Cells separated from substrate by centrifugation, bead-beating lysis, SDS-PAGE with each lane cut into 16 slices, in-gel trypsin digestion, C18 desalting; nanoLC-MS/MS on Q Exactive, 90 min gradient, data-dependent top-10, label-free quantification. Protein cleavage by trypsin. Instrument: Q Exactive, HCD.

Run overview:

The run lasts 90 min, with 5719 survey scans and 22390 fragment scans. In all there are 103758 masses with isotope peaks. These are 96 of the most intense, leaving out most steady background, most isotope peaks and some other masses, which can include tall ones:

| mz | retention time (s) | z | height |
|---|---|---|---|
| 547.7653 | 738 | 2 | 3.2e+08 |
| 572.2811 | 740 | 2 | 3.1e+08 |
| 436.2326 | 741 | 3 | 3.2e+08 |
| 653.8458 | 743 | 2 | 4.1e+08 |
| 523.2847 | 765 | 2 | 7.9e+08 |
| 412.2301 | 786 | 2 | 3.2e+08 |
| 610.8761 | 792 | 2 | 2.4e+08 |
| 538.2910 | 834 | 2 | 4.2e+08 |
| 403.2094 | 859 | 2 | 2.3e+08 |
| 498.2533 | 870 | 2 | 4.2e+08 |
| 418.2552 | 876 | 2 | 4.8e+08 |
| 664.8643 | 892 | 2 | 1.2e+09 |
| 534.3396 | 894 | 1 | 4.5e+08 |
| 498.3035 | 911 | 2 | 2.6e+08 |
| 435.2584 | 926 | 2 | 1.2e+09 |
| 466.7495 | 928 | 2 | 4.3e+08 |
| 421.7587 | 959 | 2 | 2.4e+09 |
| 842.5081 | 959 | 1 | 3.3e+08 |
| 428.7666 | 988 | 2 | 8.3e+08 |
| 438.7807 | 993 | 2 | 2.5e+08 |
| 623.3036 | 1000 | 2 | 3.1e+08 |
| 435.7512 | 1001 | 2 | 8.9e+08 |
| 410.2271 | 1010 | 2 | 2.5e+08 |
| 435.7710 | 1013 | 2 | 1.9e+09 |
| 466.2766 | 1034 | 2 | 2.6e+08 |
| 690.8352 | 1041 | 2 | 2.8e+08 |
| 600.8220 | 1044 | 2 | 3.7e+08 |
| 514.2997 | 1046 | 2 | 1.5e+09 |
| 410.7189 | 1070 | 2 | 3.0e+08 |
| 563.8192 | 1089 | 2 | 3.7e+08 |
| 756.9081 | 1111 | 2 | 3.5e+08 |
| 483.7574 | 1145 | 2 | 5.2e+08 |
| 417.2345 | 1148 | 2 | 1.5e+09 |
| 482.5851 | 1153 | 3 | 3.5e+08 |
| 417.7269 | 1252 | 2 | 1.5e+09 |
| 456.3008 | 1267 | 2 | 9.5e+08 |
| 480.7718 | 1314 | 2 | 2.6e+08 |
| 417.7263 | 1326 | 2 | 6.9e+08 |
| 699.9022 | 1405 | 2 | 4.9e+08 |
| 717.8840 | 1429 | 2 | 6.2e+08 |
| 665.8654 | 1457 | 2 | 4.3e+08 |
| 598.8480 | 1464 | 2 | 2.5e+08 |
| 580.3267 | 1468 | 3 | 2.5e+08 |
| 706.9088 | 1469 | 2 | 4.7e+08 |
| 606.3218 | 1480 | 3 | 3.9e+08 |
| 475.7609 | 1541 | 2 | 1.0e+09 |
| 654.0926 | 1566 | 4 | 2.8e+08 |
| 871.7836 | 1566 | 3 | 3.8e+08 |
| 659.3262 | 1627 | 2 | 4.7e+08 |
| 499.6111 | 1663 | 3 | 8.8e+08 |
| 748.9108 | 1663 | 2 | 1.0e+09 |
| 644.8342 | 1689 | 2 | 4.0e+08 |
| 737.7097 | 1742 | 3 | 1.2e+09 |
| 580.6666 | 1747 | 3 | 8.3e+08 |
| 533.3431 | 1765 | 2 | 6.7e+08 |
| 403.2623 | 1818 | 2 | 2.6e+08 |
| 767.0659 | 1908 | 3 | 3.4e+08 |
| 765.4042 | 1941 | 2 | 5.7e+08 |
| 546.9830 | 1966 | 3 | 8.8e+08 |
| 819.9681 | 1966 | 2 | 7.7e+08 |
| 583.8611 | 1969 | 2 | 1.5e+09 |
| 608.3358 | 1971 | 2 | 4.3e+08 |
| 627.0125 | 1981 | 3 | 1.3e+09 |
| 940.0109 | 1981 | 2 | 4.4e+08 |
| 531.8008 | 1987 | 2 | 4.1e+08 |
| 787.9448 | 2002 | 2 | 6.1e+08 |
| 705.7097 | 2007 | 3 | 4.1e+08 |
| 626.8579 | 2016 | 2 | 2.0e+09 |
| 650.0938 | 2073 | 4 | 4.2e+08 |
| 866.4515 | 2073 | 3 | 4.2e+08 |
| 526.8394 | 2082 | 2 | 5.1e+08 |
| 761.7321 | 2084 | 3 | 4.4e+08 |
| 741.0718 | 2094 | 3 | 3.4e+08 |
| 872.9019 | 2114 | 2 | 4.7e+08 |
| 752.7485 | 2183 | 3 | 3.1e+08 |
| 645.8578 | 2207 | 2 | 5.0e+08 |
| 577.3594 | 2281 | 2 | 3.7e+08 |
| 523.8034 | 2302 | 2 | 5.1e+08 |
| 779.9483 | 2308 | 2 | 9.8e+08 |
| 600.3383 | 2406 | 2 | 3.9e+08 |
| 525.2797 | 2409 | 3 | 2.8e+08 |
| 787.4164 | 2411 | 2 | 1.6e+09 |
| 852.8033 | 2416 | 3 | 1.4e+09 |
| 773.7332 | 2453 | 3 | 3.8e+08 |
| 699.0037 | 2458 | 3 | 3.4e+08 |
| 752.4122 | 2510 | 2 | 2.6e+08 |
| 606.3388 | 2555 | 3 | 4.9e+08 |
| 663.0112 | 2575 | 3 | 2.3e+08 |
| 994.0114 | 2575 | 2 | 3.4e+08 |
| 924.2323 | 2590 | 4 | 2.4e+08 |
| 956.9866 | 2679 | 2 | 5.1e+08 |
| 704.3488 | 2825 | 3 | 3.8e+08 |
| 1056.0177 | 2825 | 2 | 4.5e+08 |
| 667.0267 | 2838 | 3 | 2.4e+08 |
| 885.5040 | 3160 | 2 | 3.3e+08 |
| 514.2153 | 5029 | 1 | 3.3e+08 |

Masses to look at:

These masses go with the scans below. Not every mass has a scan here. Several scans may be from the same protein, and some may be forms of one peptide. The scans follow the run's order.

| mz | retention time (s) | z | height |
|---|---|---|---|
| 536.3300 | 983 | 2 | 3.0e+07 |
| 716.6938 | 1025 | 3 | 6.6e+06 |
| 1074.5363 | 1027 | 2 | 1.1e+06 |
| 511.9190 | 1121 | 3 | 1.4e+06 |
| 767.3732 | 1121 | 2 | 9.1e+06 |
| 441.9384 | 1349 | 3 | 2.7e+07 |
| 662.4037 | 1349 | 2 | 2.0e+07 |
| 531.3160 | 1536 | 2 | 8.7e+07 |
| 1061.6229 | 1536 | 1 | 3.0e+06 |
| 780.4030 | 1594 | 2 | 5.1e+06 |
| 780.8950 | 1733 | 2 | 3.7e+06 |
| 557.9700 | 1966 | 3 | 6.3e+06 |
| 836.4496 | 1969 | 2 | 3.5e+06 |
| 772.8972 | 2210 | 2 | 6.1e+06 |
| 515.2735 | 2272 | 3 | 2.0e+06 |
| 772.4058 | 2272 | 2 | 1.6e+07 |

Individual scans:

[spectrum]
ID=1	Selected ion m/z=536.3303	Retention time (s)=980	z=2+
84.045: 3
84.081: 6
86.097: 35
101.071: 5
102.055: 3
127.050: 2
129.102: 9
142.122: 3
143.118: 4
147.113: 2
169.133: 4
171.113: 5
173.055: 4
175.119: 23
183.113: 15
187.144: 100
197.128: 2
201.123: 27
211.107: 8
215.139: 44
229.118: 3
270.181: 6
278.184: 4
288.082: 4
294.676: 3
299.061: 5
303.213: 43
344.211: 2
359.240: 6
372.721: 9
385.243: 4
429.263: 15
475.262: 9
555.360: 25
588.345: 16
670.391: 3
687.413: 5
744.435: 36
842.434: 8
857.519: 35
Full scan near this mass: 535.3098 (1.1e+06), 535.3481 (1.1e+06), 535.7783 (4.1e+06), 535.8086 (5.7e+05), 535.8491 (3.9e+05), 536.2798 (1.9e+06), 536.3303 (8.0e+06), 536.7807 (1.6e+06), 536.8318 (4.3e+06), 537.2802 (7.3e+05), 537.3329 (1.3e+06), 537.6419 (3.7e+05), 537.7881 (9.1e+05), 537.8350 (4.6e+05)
What each peak is:
175.119 y1+ +R
303.213 y2+ +K
475.262 y4+ +GD
588.345 y5+ +I
294.676 y5++
687.413 y6+ +V
344.211 y6++
744.435 y7+ +G
372.721 y7++
857.519 y8+ +I
429.263 y8++
215.139 b2+ +TI
385.243 b4+ +IG
670.391 y6-NH3+
197.128 b2-H2O+
187.144 a2+
143.118 int. IG-CO
171.113 int. IG
173.055 int. GD
270.181 int. IGV
84.081 K-NH3 immonium
86.097 L/I immonium
Candidates, best first:
- TIIGVIGDKR - high
Protein: Phospho-2-dehydro-3-deoxyheptonate aldolase (Cthe_1795, A3DGD7, Acetivibrio thermocellus)

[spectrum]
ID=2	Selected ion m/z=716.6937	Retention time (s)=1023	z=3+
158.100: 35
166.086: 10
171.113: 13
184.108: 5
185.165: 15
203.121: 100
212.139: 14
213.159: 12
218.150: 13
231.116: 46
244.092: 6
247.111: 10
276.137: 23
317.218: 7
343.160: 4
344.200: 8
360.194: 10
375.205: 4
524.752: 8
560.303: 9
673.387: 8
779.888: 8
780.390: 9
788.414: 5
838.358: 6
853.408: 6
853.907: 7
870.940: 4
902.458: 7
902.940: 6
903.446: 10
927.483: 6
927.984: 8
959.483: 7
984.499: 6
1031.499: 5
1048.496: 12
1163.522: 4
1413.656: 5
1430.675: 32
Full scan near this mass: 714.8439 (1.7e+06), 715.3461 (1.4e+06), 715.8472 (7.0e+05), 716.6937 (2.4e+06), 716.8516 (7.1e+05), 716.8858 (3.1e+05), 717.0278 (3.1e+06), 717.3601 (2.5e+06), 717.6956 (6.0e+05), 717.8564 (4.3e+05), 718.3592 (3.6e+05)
What each peak is:
218.150 y2+ +AK
317.218 y3+ +V
560.303 y5+ +NE
673.387 y6+ +I
788.414 y7+ +D
902.458 y8+ +N
1031.499 y9+ +E
1430.675 y13+
779.888 y14++ +K
853.408 y15++ +M[Oxidation]
902.940 y16++ +V
959.483 y17++ +I
231.116 b2+ +MV
344.200 b3+ +I
1413.656 y13-NH3+
870.940 y16-CH4SO++
927.483 y17-CH4SO++
203.121 a2+
171.113 int. VA
185.165 int. VI-CO
213.159 int. VI
244.092 int. EN
247.111 int. VM[Oxidation]
276.137 int. M[Oxidation]K
343.160 int. NDI
360.194 int. IVM[Oxidation]
375.205 int. VM[Oxidation]K
780.390 y14++ M+1
853.907 y15++ M+1
903.446 y16++ M+1
927.984 y17-CH4SO++ M+1
Candidates, best first:
- MVIVM[Oxidation]KPNSTENDINEVAK - high
Protein: Phospho-2-dehydro-3-deoxyheptonate aldolase (Cthe_1795, A3DGD7, Acetivibrio thermocellus)

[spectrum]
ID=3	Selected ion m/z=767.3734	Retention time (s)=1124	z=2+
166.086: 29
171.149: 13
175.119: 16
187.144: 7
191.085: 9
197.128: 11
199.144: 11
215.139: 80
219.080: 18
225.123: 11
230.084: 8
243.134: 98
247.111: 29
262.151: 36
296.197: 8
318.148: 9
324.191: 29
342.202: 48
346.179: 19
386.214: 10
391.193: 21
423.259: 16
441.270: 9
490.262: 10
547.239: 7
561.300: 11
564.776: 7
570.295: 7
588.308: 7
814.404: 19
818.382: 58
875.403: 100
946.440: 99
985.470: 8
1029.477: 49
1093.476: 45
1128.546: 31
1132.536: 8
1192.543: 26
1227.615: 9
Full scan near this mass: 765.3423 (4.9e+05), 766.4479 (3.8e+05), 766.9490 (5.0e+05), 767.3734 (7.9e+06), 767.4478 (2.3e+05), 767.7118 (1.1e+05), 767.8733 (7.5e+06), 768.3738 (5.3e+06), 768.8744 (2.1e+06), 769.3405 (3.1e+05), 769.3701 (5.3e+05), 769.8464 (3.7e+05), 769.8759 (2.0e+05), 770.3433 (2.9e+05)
What each peak is:
175.119 y1+ +R
262.151 y2+ +S
391.193 y3+ +E
490.262 y4+ +V
561.300 y5+ +A
818.382 y7+ +PC[Carbamidomethyl]
875.403 y8+ +G
946.440 y9+ +A
1093.476 y10+ +M[Oxidation]
547.239 y10++
1192.543 y11+ +V
243.134 b2+ +EI
342.202 b3+ +V
441.270 b4+ +V
588.308 b5+ +M[Oxidation]
1029.477 y10-CH4SO+
1128.546 y11-CH4SO+
1227.615 y12-CH4SO+
225.123 b2-H2O+
324.191 b3-H2O+
423.259 b4-H2O+
570.295 b5-H2O+
215.139 a2+
171.149 int. VV-CO
191.085 int. M[Oxidation]A-CO
199.144 int. VV
219.080 int. M[Oxidation]A
247.111 int. VM[Oxidation]
318.148 int. VM[Oxidation]A
346.179 int. VVM[Oxidation]
Candidates, best first:
- EIVVM[Oxidation]AGPC[Carbamidomethyl]AVESR - high
Protein: Phospho-2-dehydro-3-deoxyheptonate aldolase (Cthe_1795, A3DGD7, Acetivibrio thermocellus)
Likely also present: VGVM[Oxidation]FGNPETTPGGR/2 at m/z 767.87, with y4+ 386.214, y8+ 814.404, y10+ 985.470, y11+ 1132.536

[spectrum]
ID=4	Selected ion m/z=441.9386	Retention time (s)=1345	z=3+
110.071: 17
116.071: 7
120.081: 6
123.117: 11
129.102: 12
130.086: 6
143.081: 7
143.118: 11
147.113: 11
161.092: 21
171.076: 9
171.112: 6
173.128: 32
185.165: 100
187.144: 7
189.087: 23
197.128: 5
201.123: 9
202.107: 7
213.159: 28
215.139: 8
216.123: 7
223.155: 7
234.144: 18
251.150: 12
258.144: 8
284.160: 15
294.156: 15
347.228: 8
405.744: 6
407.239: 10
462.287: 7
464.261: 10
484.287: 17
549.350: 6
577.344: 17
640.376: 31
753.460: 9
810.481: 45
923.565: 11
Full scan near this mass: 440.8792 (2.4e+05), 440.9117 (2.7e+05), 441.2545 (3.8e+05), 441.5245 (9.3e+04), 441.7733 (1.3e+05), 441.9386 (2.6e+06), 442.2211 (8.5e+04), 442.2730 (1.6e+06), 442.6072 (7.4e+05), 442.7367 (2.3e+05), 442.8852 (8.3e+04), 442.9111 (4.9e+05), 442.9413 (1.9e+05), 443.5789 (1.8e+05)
What each peak is:
147.113 y1+ +K
234.144 y2+ +S
347.228 y3+ +I
484.287 y4+ +H
640.376 y6+ +GV
753.460 y7+ +L
810.481 y8+ +G
405.744 y8++
923.565 y9+ +L
462.287 y9++
213.159 b2+ +VL
129.102 y1-H2O+
130.086 y1-NH3+
185.165 a2+
143.118 int. LG-CO
161.092 int. TS-CO
171.076 int. TS-H2O
171.112 int. LG
173.128 int. SL-CO
187.144 int. LT-CO
189.087 int. TS
197.128 int. LT-H2O
201.123 int. SL
215.139 int. LT
223.155 int. HI-CO
251.150 int. HI
258.144 int. SLG
294.156 int. GVH
407.239 int. LGVH
110.071 H immonium
Candidates, best first:
- VLTSLGLGVHISK - high
Protein: Phospho-2-dehydro-3-deoxyheptonate aldolase (Cthe_1795, A3DGD7, Acetivibrio thermocellus)

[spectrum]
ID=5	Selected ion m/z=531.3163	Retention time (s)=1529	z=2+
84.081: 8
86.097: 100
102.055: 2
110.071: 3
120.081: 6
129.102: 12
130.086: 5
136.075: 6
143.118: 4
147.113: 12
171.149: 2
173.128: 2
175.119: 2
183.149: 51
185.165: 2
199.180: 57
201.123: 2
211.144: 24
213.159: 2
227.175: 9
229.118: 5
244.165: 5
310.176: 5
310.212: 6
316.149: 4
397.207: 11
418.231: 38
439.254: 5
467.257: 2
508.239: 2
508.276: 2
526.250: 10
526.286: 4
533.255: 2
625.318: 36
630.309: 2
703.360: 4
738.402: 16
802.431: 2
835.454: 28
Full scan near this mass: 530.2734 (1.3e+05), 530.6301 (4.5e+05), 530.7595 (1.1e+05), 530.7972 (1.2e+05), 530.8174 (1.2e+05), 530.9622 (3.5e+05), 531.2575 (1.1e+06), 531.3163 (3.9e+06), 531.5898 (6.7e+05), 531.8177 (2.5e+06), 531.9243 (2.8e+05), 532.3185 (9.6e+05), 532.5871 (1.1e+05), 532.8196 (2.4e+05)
What each peak is:
147.113 y1+ +K
310.176 y2+ +Y
397.207 y3+ +S
526.250 y4+ +E
625.318 y5+ +V
738.402 y6+ +I
835.454 y7+ +P
418.231 y7++
227.175 b2+ +LI
129.102 y1-H2O+
130.086 y1-NH3+
508.239 y4-H2O+
199.180 a2+
183.149 int. IP-CO
185.165 int. IV-CO
201.123 int. VE-CO
211.144 int. IP
213.159 int. IV
229.118 int. VE
310.212 int. PIV
316.149 int. VES
439.254 int. PIVE
526.286 int. PIVES
84.081 K-NH3 immonium
86.097 L/I immonium
102.055 E immonium
136.075 Y immonium
Candidates, best first:
- LIPIVESYK - high
Protein: Phospho-2-dehydro-3-deoxyheptonate aldolase (Cthe_1795, A3DGD7, Acetivibrio thermocellus)

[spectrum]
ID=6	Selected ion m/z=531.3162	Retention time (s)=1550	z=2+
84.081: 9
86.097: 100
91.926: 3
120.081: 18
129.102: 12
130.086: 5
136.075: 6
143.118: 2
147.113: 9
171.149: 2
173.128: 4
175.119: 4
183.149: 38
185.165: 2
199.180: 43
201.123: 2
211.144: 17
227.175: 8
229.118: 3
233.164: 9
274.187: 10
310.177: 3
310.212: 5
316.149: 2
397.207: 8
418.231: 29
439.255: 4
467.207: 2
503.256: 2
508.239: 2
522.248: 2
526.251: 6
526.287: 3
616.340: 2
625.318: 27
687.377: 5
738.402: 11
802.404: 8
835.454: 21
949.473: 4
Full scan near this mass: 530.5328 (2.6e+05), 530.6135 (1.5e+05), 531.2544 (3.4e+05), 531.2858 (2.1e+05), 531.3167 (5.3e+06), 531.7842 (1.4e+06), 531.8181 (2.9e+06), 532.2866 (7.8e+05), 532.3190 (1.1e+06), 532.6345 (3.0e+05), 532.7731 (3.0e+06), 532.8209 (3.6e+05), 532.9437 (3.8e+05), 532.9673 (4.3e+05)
Same precursor as scan 5 and at about the same time. Recurring here: that scan's y1+, y2+, y3+, y4+, y5+, y6+, y7+ and y7++.
What each peak is:
147.113 y1+ +K
310.177 y2+ +Y
397.207 y3+ +S
526.251 y4+ +E
625.318 y5+ +V
738.402 y6+ +I
835.454 y7+ +P
418.231 y7++
227.175 b2+ +LI
129.102 y1-H2O+
130.086 y1-NH3+
508.239 y4-H2O+
199.180 a2+
183.149 int. IP-CO
201.123 int. VE-CO
211.144 int. IP
229.118 int. VE
310.212 int. PIV
316.149 int. VES
439.255 int. PIVE
526.287 int. PIVES
84.081 K-NH3 immonium
86.097 L/I immonium
136.075 Y immonium
Candidates, best first:
- LIPIVESYK - high
Protein: Phospho-2-dehydro-3-deoxyheptonate aldolase (Cthe_1795, A3DGD7, Acetivibrio thermocellus)

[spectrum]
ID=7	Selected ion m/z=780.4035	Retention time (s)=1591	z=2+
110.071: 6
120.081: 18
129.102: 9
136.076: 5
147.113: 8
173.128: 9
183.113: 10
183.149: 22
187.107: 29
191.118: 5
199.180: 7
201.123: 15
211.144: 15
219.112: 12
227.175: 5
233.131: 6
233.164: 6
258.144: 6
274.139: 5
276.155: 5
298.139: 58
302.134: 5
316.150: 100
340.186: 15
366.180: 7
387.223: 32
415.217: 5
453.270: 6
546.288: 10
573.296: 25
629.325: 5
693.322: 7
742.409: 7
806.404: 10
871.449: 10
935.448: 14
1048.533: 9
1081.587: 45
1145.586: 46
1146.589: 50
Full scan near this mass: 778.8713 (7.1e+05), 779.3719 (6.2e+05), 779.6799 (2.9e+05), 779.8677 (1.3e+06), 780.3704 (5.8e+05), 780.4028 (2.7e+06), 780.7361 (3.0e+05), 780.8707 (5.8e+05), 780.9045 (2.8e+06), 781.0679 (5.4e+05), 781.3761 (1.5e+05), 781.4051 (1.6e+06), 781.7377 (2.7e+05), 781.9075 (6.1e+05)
What each peak is:
147.113 y1+ +K
276.155 y2+ +E
546.288 y5+ +NGV
693.322 y6+ +M[Oxidation]
806.404 y7+ +L
935.448 y8+ +E
1048.533 y9+ +L
1145.586 y10+ +P
573.296 y10++
201.123 b2+ +LS
316.150 b3+ +D
415.217 b4+ +V
129.102 y1-H2O+
258.144 y2-H2O+
629.325 y6-CH4SO+
742.409 y7-CH4SO+
871.449 y8-CH4SO+
1081.587 y10-CH4SO+
183.113 b2-H2O+
298.139 b3-H2O+
173.128 a2+
387.223 a4+
183.149 int. PL-CO
211.144 int. PL
302.134 int. SDV
340.186 int. PLE
453.270 int. PLEL
1146.589 y10+ M+1
Candidates, best first:
- LSDVPLELM[Oxidation]NGVEK - high
Protein: Phospho-2-dehydro-3-deoxyheptonate aldolase (Cthe_1795, A3DGD7, Acetivibrio thermocellus)

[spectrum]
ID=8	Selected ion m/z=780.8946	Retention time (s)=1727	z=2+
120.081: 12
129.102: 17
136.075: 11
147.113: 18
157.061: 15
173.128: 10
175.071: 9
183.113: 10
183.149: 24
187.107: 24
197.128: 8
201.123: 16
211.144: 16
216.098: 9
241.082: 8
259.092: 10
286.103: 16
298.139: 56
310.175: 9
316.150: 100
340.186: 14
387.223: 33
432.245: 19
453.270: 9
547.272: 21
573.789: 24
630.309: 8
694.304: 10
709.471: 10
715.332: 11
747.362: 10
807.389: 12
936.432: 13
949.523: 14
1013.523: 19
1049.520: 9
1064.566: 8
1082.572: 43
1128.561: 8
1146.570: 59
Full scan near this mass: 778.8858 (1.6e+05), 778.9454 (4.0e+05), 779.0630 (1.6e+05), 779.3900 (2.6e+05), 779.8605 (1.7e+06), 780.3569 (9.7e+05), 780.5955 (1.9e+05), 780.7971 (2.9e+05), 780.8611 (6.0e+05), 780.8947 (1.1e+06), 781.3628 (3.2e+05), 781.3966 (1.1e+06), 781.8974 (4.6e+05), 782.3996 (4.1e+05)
Against scan 7, this peptide measures about 0.98 Da heavier. Recurring here: that scan's b2+, b3+ and y1+. Shifted by that mass: that scan's y5+ to 547.272, y6+ to 694.304, y7+ to 807.389, y8+ to 936.432, y9+ to 1049.520.
What each peak is:
147.113 y1+ +K
432.245 y4+ +GVE
547.272 y5+ +N[Deamidated]
694.304 y6+ +M[Oxidation]
807.389 y7+ +L
936.432 y8+ +E
1049.520 y9+ +L
1146.570 y10+ +P
573.789 y10++
201.123 b2+ +LS
316.150 b3+ +D
129.102 y1-H2O+
630.309 y6-CH4SO+
1082.572 y10-CH4SO+
1128.561 y10-H2O+
183.113 b2-H2O+
298.139 b3-H2O+
173.128 a2+
183.149 int. PL-CO
197.128 int. VP
211.144 int. PL
340.186 int. PLE
453.270 int. PLEL
715.332 int. PLELM[Oxidation]N[Deamidated]
Candidates, best first:
- LSDVPLELM[Oxidation]N[Deamidated]GVEK - high
Protein: Phospho-2-dehydro-3-deoxyheptonate aldolase (Cthe_1795, A3DGD7, Acetivibrio thermocellus)

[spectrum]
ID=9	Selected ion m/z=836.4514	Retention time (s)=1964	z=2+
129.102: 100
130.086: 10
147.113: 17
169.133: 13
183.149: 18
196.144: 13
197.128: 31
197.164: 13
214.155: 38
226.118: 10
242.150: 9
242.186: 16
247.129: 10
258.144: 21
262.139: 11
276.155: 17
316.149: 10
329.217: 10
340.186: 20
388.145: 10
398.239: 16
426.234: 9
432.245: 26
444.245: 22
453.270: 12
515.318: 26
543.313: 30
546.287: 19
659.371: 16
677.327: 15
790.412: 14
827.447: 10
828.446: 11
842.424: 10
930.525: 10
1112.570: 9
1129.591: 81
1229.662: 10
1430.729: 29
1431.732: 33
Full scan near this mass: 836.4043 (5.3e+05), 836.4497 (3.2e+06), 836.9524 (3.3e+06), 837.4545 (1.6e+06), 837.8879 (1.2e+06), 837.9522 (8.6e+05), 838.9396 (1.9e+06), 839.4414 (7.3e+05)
Compared with scan 7, the neutral mass is about 112.10 Da heavier. Recurring here: that scan's y1+, y2+ and y5+.
What each peak is:
147.113 y1+ +K
276.155 y2+ +E
432.245 y4+ +GV
546.287 y5+ +N
677.327 y6+ +M
790.412 y7+ +L
1129.591 y10+ +PLE
1430.729 y13+ +SDV
242.186 b2+ +KL
329.217 b3+ +S
444.245 b4+ +D
543.313 b5+ +V
129.102 y1-H2O+
130.086 y1-NH3+
258.144 y2-H2O+
1112.570 y10-NH3+
426.234 b4-H2O+
515.318 a5+
827.447 precursor-H2O++
169.133 int. VP-CO
197.128 int. VP
316.149 int. LSD
340.186 int. PLE
453.270 int. PLEL
1431.732 y13+ M+1
Candidates, best first:
- KLSDVPLELMNGVEK - high
Protein: Phospho-2-dehydro-3-deoxyheptonate aldolase (Cthe_1795, A3DGD7, Acetivibrio thermocellus)

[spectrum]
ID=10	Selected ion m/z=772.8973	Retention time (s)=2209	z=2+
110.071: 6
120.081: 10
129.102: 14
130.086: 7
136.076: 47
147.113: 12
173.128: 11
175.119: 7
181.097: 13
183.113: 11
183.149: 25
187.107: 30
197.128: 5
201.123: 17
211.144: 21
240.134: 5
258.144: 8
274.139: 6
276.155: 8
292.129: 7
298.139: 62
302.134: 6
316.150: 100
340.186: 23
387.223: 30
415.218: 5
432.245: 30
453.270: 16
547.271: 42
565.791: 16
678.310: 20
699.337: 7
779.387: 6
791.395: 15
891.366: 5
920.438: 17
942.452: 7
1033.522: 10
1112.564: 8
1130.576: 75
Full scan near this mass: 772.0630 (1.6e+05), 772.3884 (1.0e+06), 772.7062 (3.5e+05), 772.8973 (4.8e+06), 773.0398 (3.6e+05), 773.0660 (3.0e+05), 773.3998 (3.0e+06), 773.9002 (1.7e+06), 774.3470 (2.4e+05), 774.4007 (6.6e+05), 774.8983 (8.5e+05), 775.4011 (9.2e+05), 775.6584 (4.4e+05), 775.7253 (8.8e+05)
Against scan 8, this peptide measures about 15.99 Da lighter. Recurring here: that scan's b2+, b3+, y1+, y4+ and y5+. Shifted by that mass: that scan's y6+ to 678.310, y7+ to 791.395, y8+ to 920.438, y9+ to 1033.522, y10+ to 1130.576.
What each peak is:
147.113 y1+ +K
276.155 y2+ +E
432.245 y4+ +GV
547.271 y5+ +N[Deamidated]
678.310 y6+ +M
791.395 y7+ +L
920.438 y8+ +E
1033.522 y9+ +L
1130.576 y10+ +P
565.791 y10++
201.123 b2+ +LS
316.150 b3+ +D
415.218 b4+ +V
129.102 y1-H2O+
130.086 y1-NH3+
258.144 y2-H2O+
1112.564 y10-H2O+
183.113 b2-H2O+
298.139 b3-H2O+
173.128 a2+
387.223 a4+
183.149 int. PL-CO
197.128 int. VP
211.144 int. PL
302.134 int. SDV
340.186 int. PLE
453.270 int. PLEL
699.337 int. PLELMN[Deamidated]
Candidates, best first:
- LSDVPLELMN[Deamidated]GVEK - high
Protein: Phospho-2-dehydro-3-deoxyheptonate aldolase (Cthe_1795, A3DGD7, Acetivibrio thermocellus)

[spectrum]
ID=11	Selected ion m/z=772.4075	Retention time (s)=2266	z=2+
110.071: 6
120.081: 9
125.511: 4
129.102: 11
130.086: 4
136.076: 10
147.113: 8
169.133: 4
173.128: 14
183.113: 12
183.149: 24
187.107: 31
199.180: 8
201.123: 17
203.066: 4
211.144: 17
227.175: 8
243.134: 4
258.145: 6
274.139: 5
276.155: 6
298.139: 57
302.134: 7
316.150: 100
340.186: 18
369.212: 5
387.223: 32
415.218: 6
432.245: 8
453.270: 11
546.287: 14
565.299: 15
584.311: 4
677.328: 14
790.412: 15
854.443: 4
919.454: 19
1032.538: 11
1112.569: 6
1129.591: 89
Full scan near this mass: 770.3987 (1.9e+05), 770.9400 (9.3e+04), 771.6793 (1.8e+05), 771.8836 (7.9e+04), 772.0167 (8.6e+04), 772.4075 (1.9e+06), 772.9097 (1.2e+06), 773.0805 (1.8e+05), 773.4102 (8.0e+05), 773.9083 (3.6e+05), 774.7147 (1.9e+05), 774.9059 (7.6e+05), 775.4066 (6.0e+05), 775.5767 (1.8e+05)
Against scan 10, this peptide measures about 0.98 Da lighter. Shared peaks include that scan's b2+, b3+, b4+, y1+, y2+ and y4+. Shifted by that mass: scan 10's y5+ to 546.287, y6+ to 677.328, y7+ to 790.412, y8+ to 919.454, y9+ to 1032.538.
What each peak is:
147.113 y1+ +K
276.155 y2+ +E
432.245 y4+ +GV
546.287 y5+ +N
677.328 y6+ +M
790.412 y7+ +L
919.454 y8+ +E
1032.538 y9+ +L
1129.591 y10+ +P
565.299 y10++
201.123 b2+ +LS
316.150 b3+ +D
415.218 b4+ +V
1112.569 b10+
129.102 y1-H2O+
130.086 y1-NH3+
258.145 y2-H2O+
183.113 b2-H2O+
298.139 b3-H2O+
173.128 a2+
387.223 a4+
183.149 int. PL-CO
203.066 int. SD
211.144 int. PL
243.134 int. LE
302.134 int. SDV
340.186 int. PLE
453.270 int. PLEL
584.311 int. PLELM
Candidates, best first:
- LSDVPLELMNGVEK - high
Protein: Phospho-2-dehydro-3-deoxyheptonate aldolase (Cthe_1795, A3DGD7, Acetivibrio thermocellus)

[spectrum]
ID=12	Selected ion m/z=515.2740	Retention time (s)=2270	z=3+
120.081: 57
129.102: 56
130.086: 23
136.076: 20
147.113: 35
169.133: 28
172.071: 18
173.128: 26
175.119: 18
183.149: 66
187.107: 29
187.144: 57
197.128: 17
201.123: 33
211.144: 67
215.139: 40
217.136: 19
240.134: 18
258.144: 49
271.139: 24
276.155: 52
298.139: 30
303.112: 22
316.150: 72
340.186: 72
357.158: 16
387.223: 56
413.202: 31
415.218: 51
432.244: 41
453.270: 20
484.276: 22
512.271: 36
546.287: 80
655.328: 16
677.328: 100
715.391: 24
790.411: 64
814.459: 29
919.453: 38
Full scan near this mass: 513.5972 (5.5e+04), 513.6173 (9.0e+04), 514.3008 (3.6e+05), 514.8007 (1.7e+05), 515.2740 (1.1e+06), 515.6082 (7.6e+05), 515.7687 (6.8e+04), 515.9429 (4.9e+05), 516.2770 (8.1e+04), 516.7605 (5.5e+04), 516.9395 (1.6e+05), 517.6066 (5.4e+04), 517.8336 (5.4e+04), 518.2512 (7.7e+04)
Same neutral mass as scan 11, in a different charge state and at about the same time. The peaks in common include scan 11's b4+, y1+, y2+, y4+, y5+, y6+, y7+ and y8+.
What each peak is:
147.113 y1+ +K
276.155 y2+ +E
432.244 y4+ +GV
546.287 y5+ +N
677.328 y6+ +M
790.411 y7+ +L
919.453 y8+ +E
201.123 b2+ +LS
316.150 b3+ +D
415.218 b4+ +V
512.271 b5+ +P
129.102 y1-H2O+
130.086 y1-NH3+
258.144 y2-H2O+
298.139 b3-H2O+
173.128 a2+
387.223 a4+
484.276 a5+
169.133 int. VP-CO
172.071 int. NG
183.149 int. PL-CO
197.128 int. VP
211.144 int. PL
271.139 int. NGV
303.112 int. MNG
340.186 int. PLE
453.270 int. PLEL
Candidates, best first:
- LSDVPLELMNGVEK - high
Protein: Phospho-2-dehydro-3-deoxyheptonate aldolase (Cthe_1795, A3DGD7, Acetivibrio thermocellus)

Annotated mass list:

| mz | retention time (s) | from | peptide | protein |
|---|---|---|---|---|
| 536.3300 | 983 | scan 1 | TIIGVIGDKR | Phospho-2-dehydro-3-deoxyheptonate aldolase (A3DGD7) |
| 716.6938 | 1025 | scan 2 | MVIVM[Oxidation]KPNSTENDINEVAK | Phospho-2-dehydro-3-deoxyheptonate aldolase (A3DGD7) |
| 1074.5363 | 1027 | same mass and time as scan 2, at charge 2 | MVIVM[Oxidation]KPNSTENDINEVAK | Phospho-2-dehydro-3-deoxyheptonate aldolase (A3DGD7) |
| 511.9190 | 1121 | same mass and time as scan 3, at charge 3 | EIVVM[Oxidation]AGPC[Carbamidomethyl]AVESR | Phospho-2-dehydro-3-deoxyheptonate aldolase (A3DGD7) |
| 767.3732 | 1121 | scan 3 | EIVVM[Oxidation]AGPC[Carbamidomethyl]AVESR | Phospho-2-dehydro-3-deoxyheptonate aldolase (A3DGD7) |
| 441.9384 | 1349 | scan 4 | VLTSLGLGVHISK | Phospho-2-dehydro-3-deoxyheptonate aldolase (A3DGD7) |
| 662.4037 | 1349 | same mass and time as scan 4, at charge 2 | VLTSLGLGVHISK | Phospho-2-dehydro-3-deoxyheptonate aldolase (A3DGD7) |
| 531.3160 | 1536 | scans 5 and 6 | LIPIVESYK | Phospho-2-dehydro-3-deoxyheptonate aldolase (A3DGD7) |
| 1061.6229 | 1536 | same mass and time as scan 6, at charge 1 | LIPIVESYK | Phospho-2-dehydro-3-deoxyheptonate aldolase (A3DGD7) |
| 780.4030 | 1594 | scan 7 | LSDVPLELM[Oxidation]NGVEK | Phospho-2-dehydro-3-deoxyheptonate aldolase (A3DGD7) |
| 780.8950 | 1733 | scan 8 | LSDVPLELM[Oxidation]N[Deamidated]GVEK | Phospho-2-dehydro-3-deoxyheptonate aldolase (A3DGD7) |
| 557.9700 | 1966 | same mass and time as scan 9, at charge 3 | KLSDVPLELMNGVEK | Phospho-2-dehydro-3-deoxyheptonate aldolase (A3DGD7) |
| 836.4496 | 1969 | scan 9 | KLSDVPLELMNGVEK | Phospho-2-dehydro-3-deoxyheptonate aldolase (A3DGD7) |
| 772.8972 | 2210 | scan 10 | LSDVPLELMN[Deamidated]GVEK | Phospho-2-dehydro-3-deoxyheptonate aldolase (A3DGD7) |
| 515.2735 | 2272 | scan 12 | LSDVPLELMNGVEK | Phospho-2-dehydro-3-deoxyheptonate aldolase (A3DGD7) |
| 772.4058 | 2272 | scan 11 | LSDVPLELMNGVEK | Phospho-2-dehydro-3-deoxyheptonate aldolase (A3DGD7) |

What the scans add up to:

- Scans 1, 2, 3, 4, 5, 6, 7, 8, 9, 10, 11 and 12: 7 peptides of Phospho-2-dehydro-3-deoxyheptonate aldolase (Cthe_1795, A3DGD7, Acetivibrio thermocellus). These scans cover residues 1-32, 37-70 and 94-107 of its 341 residues.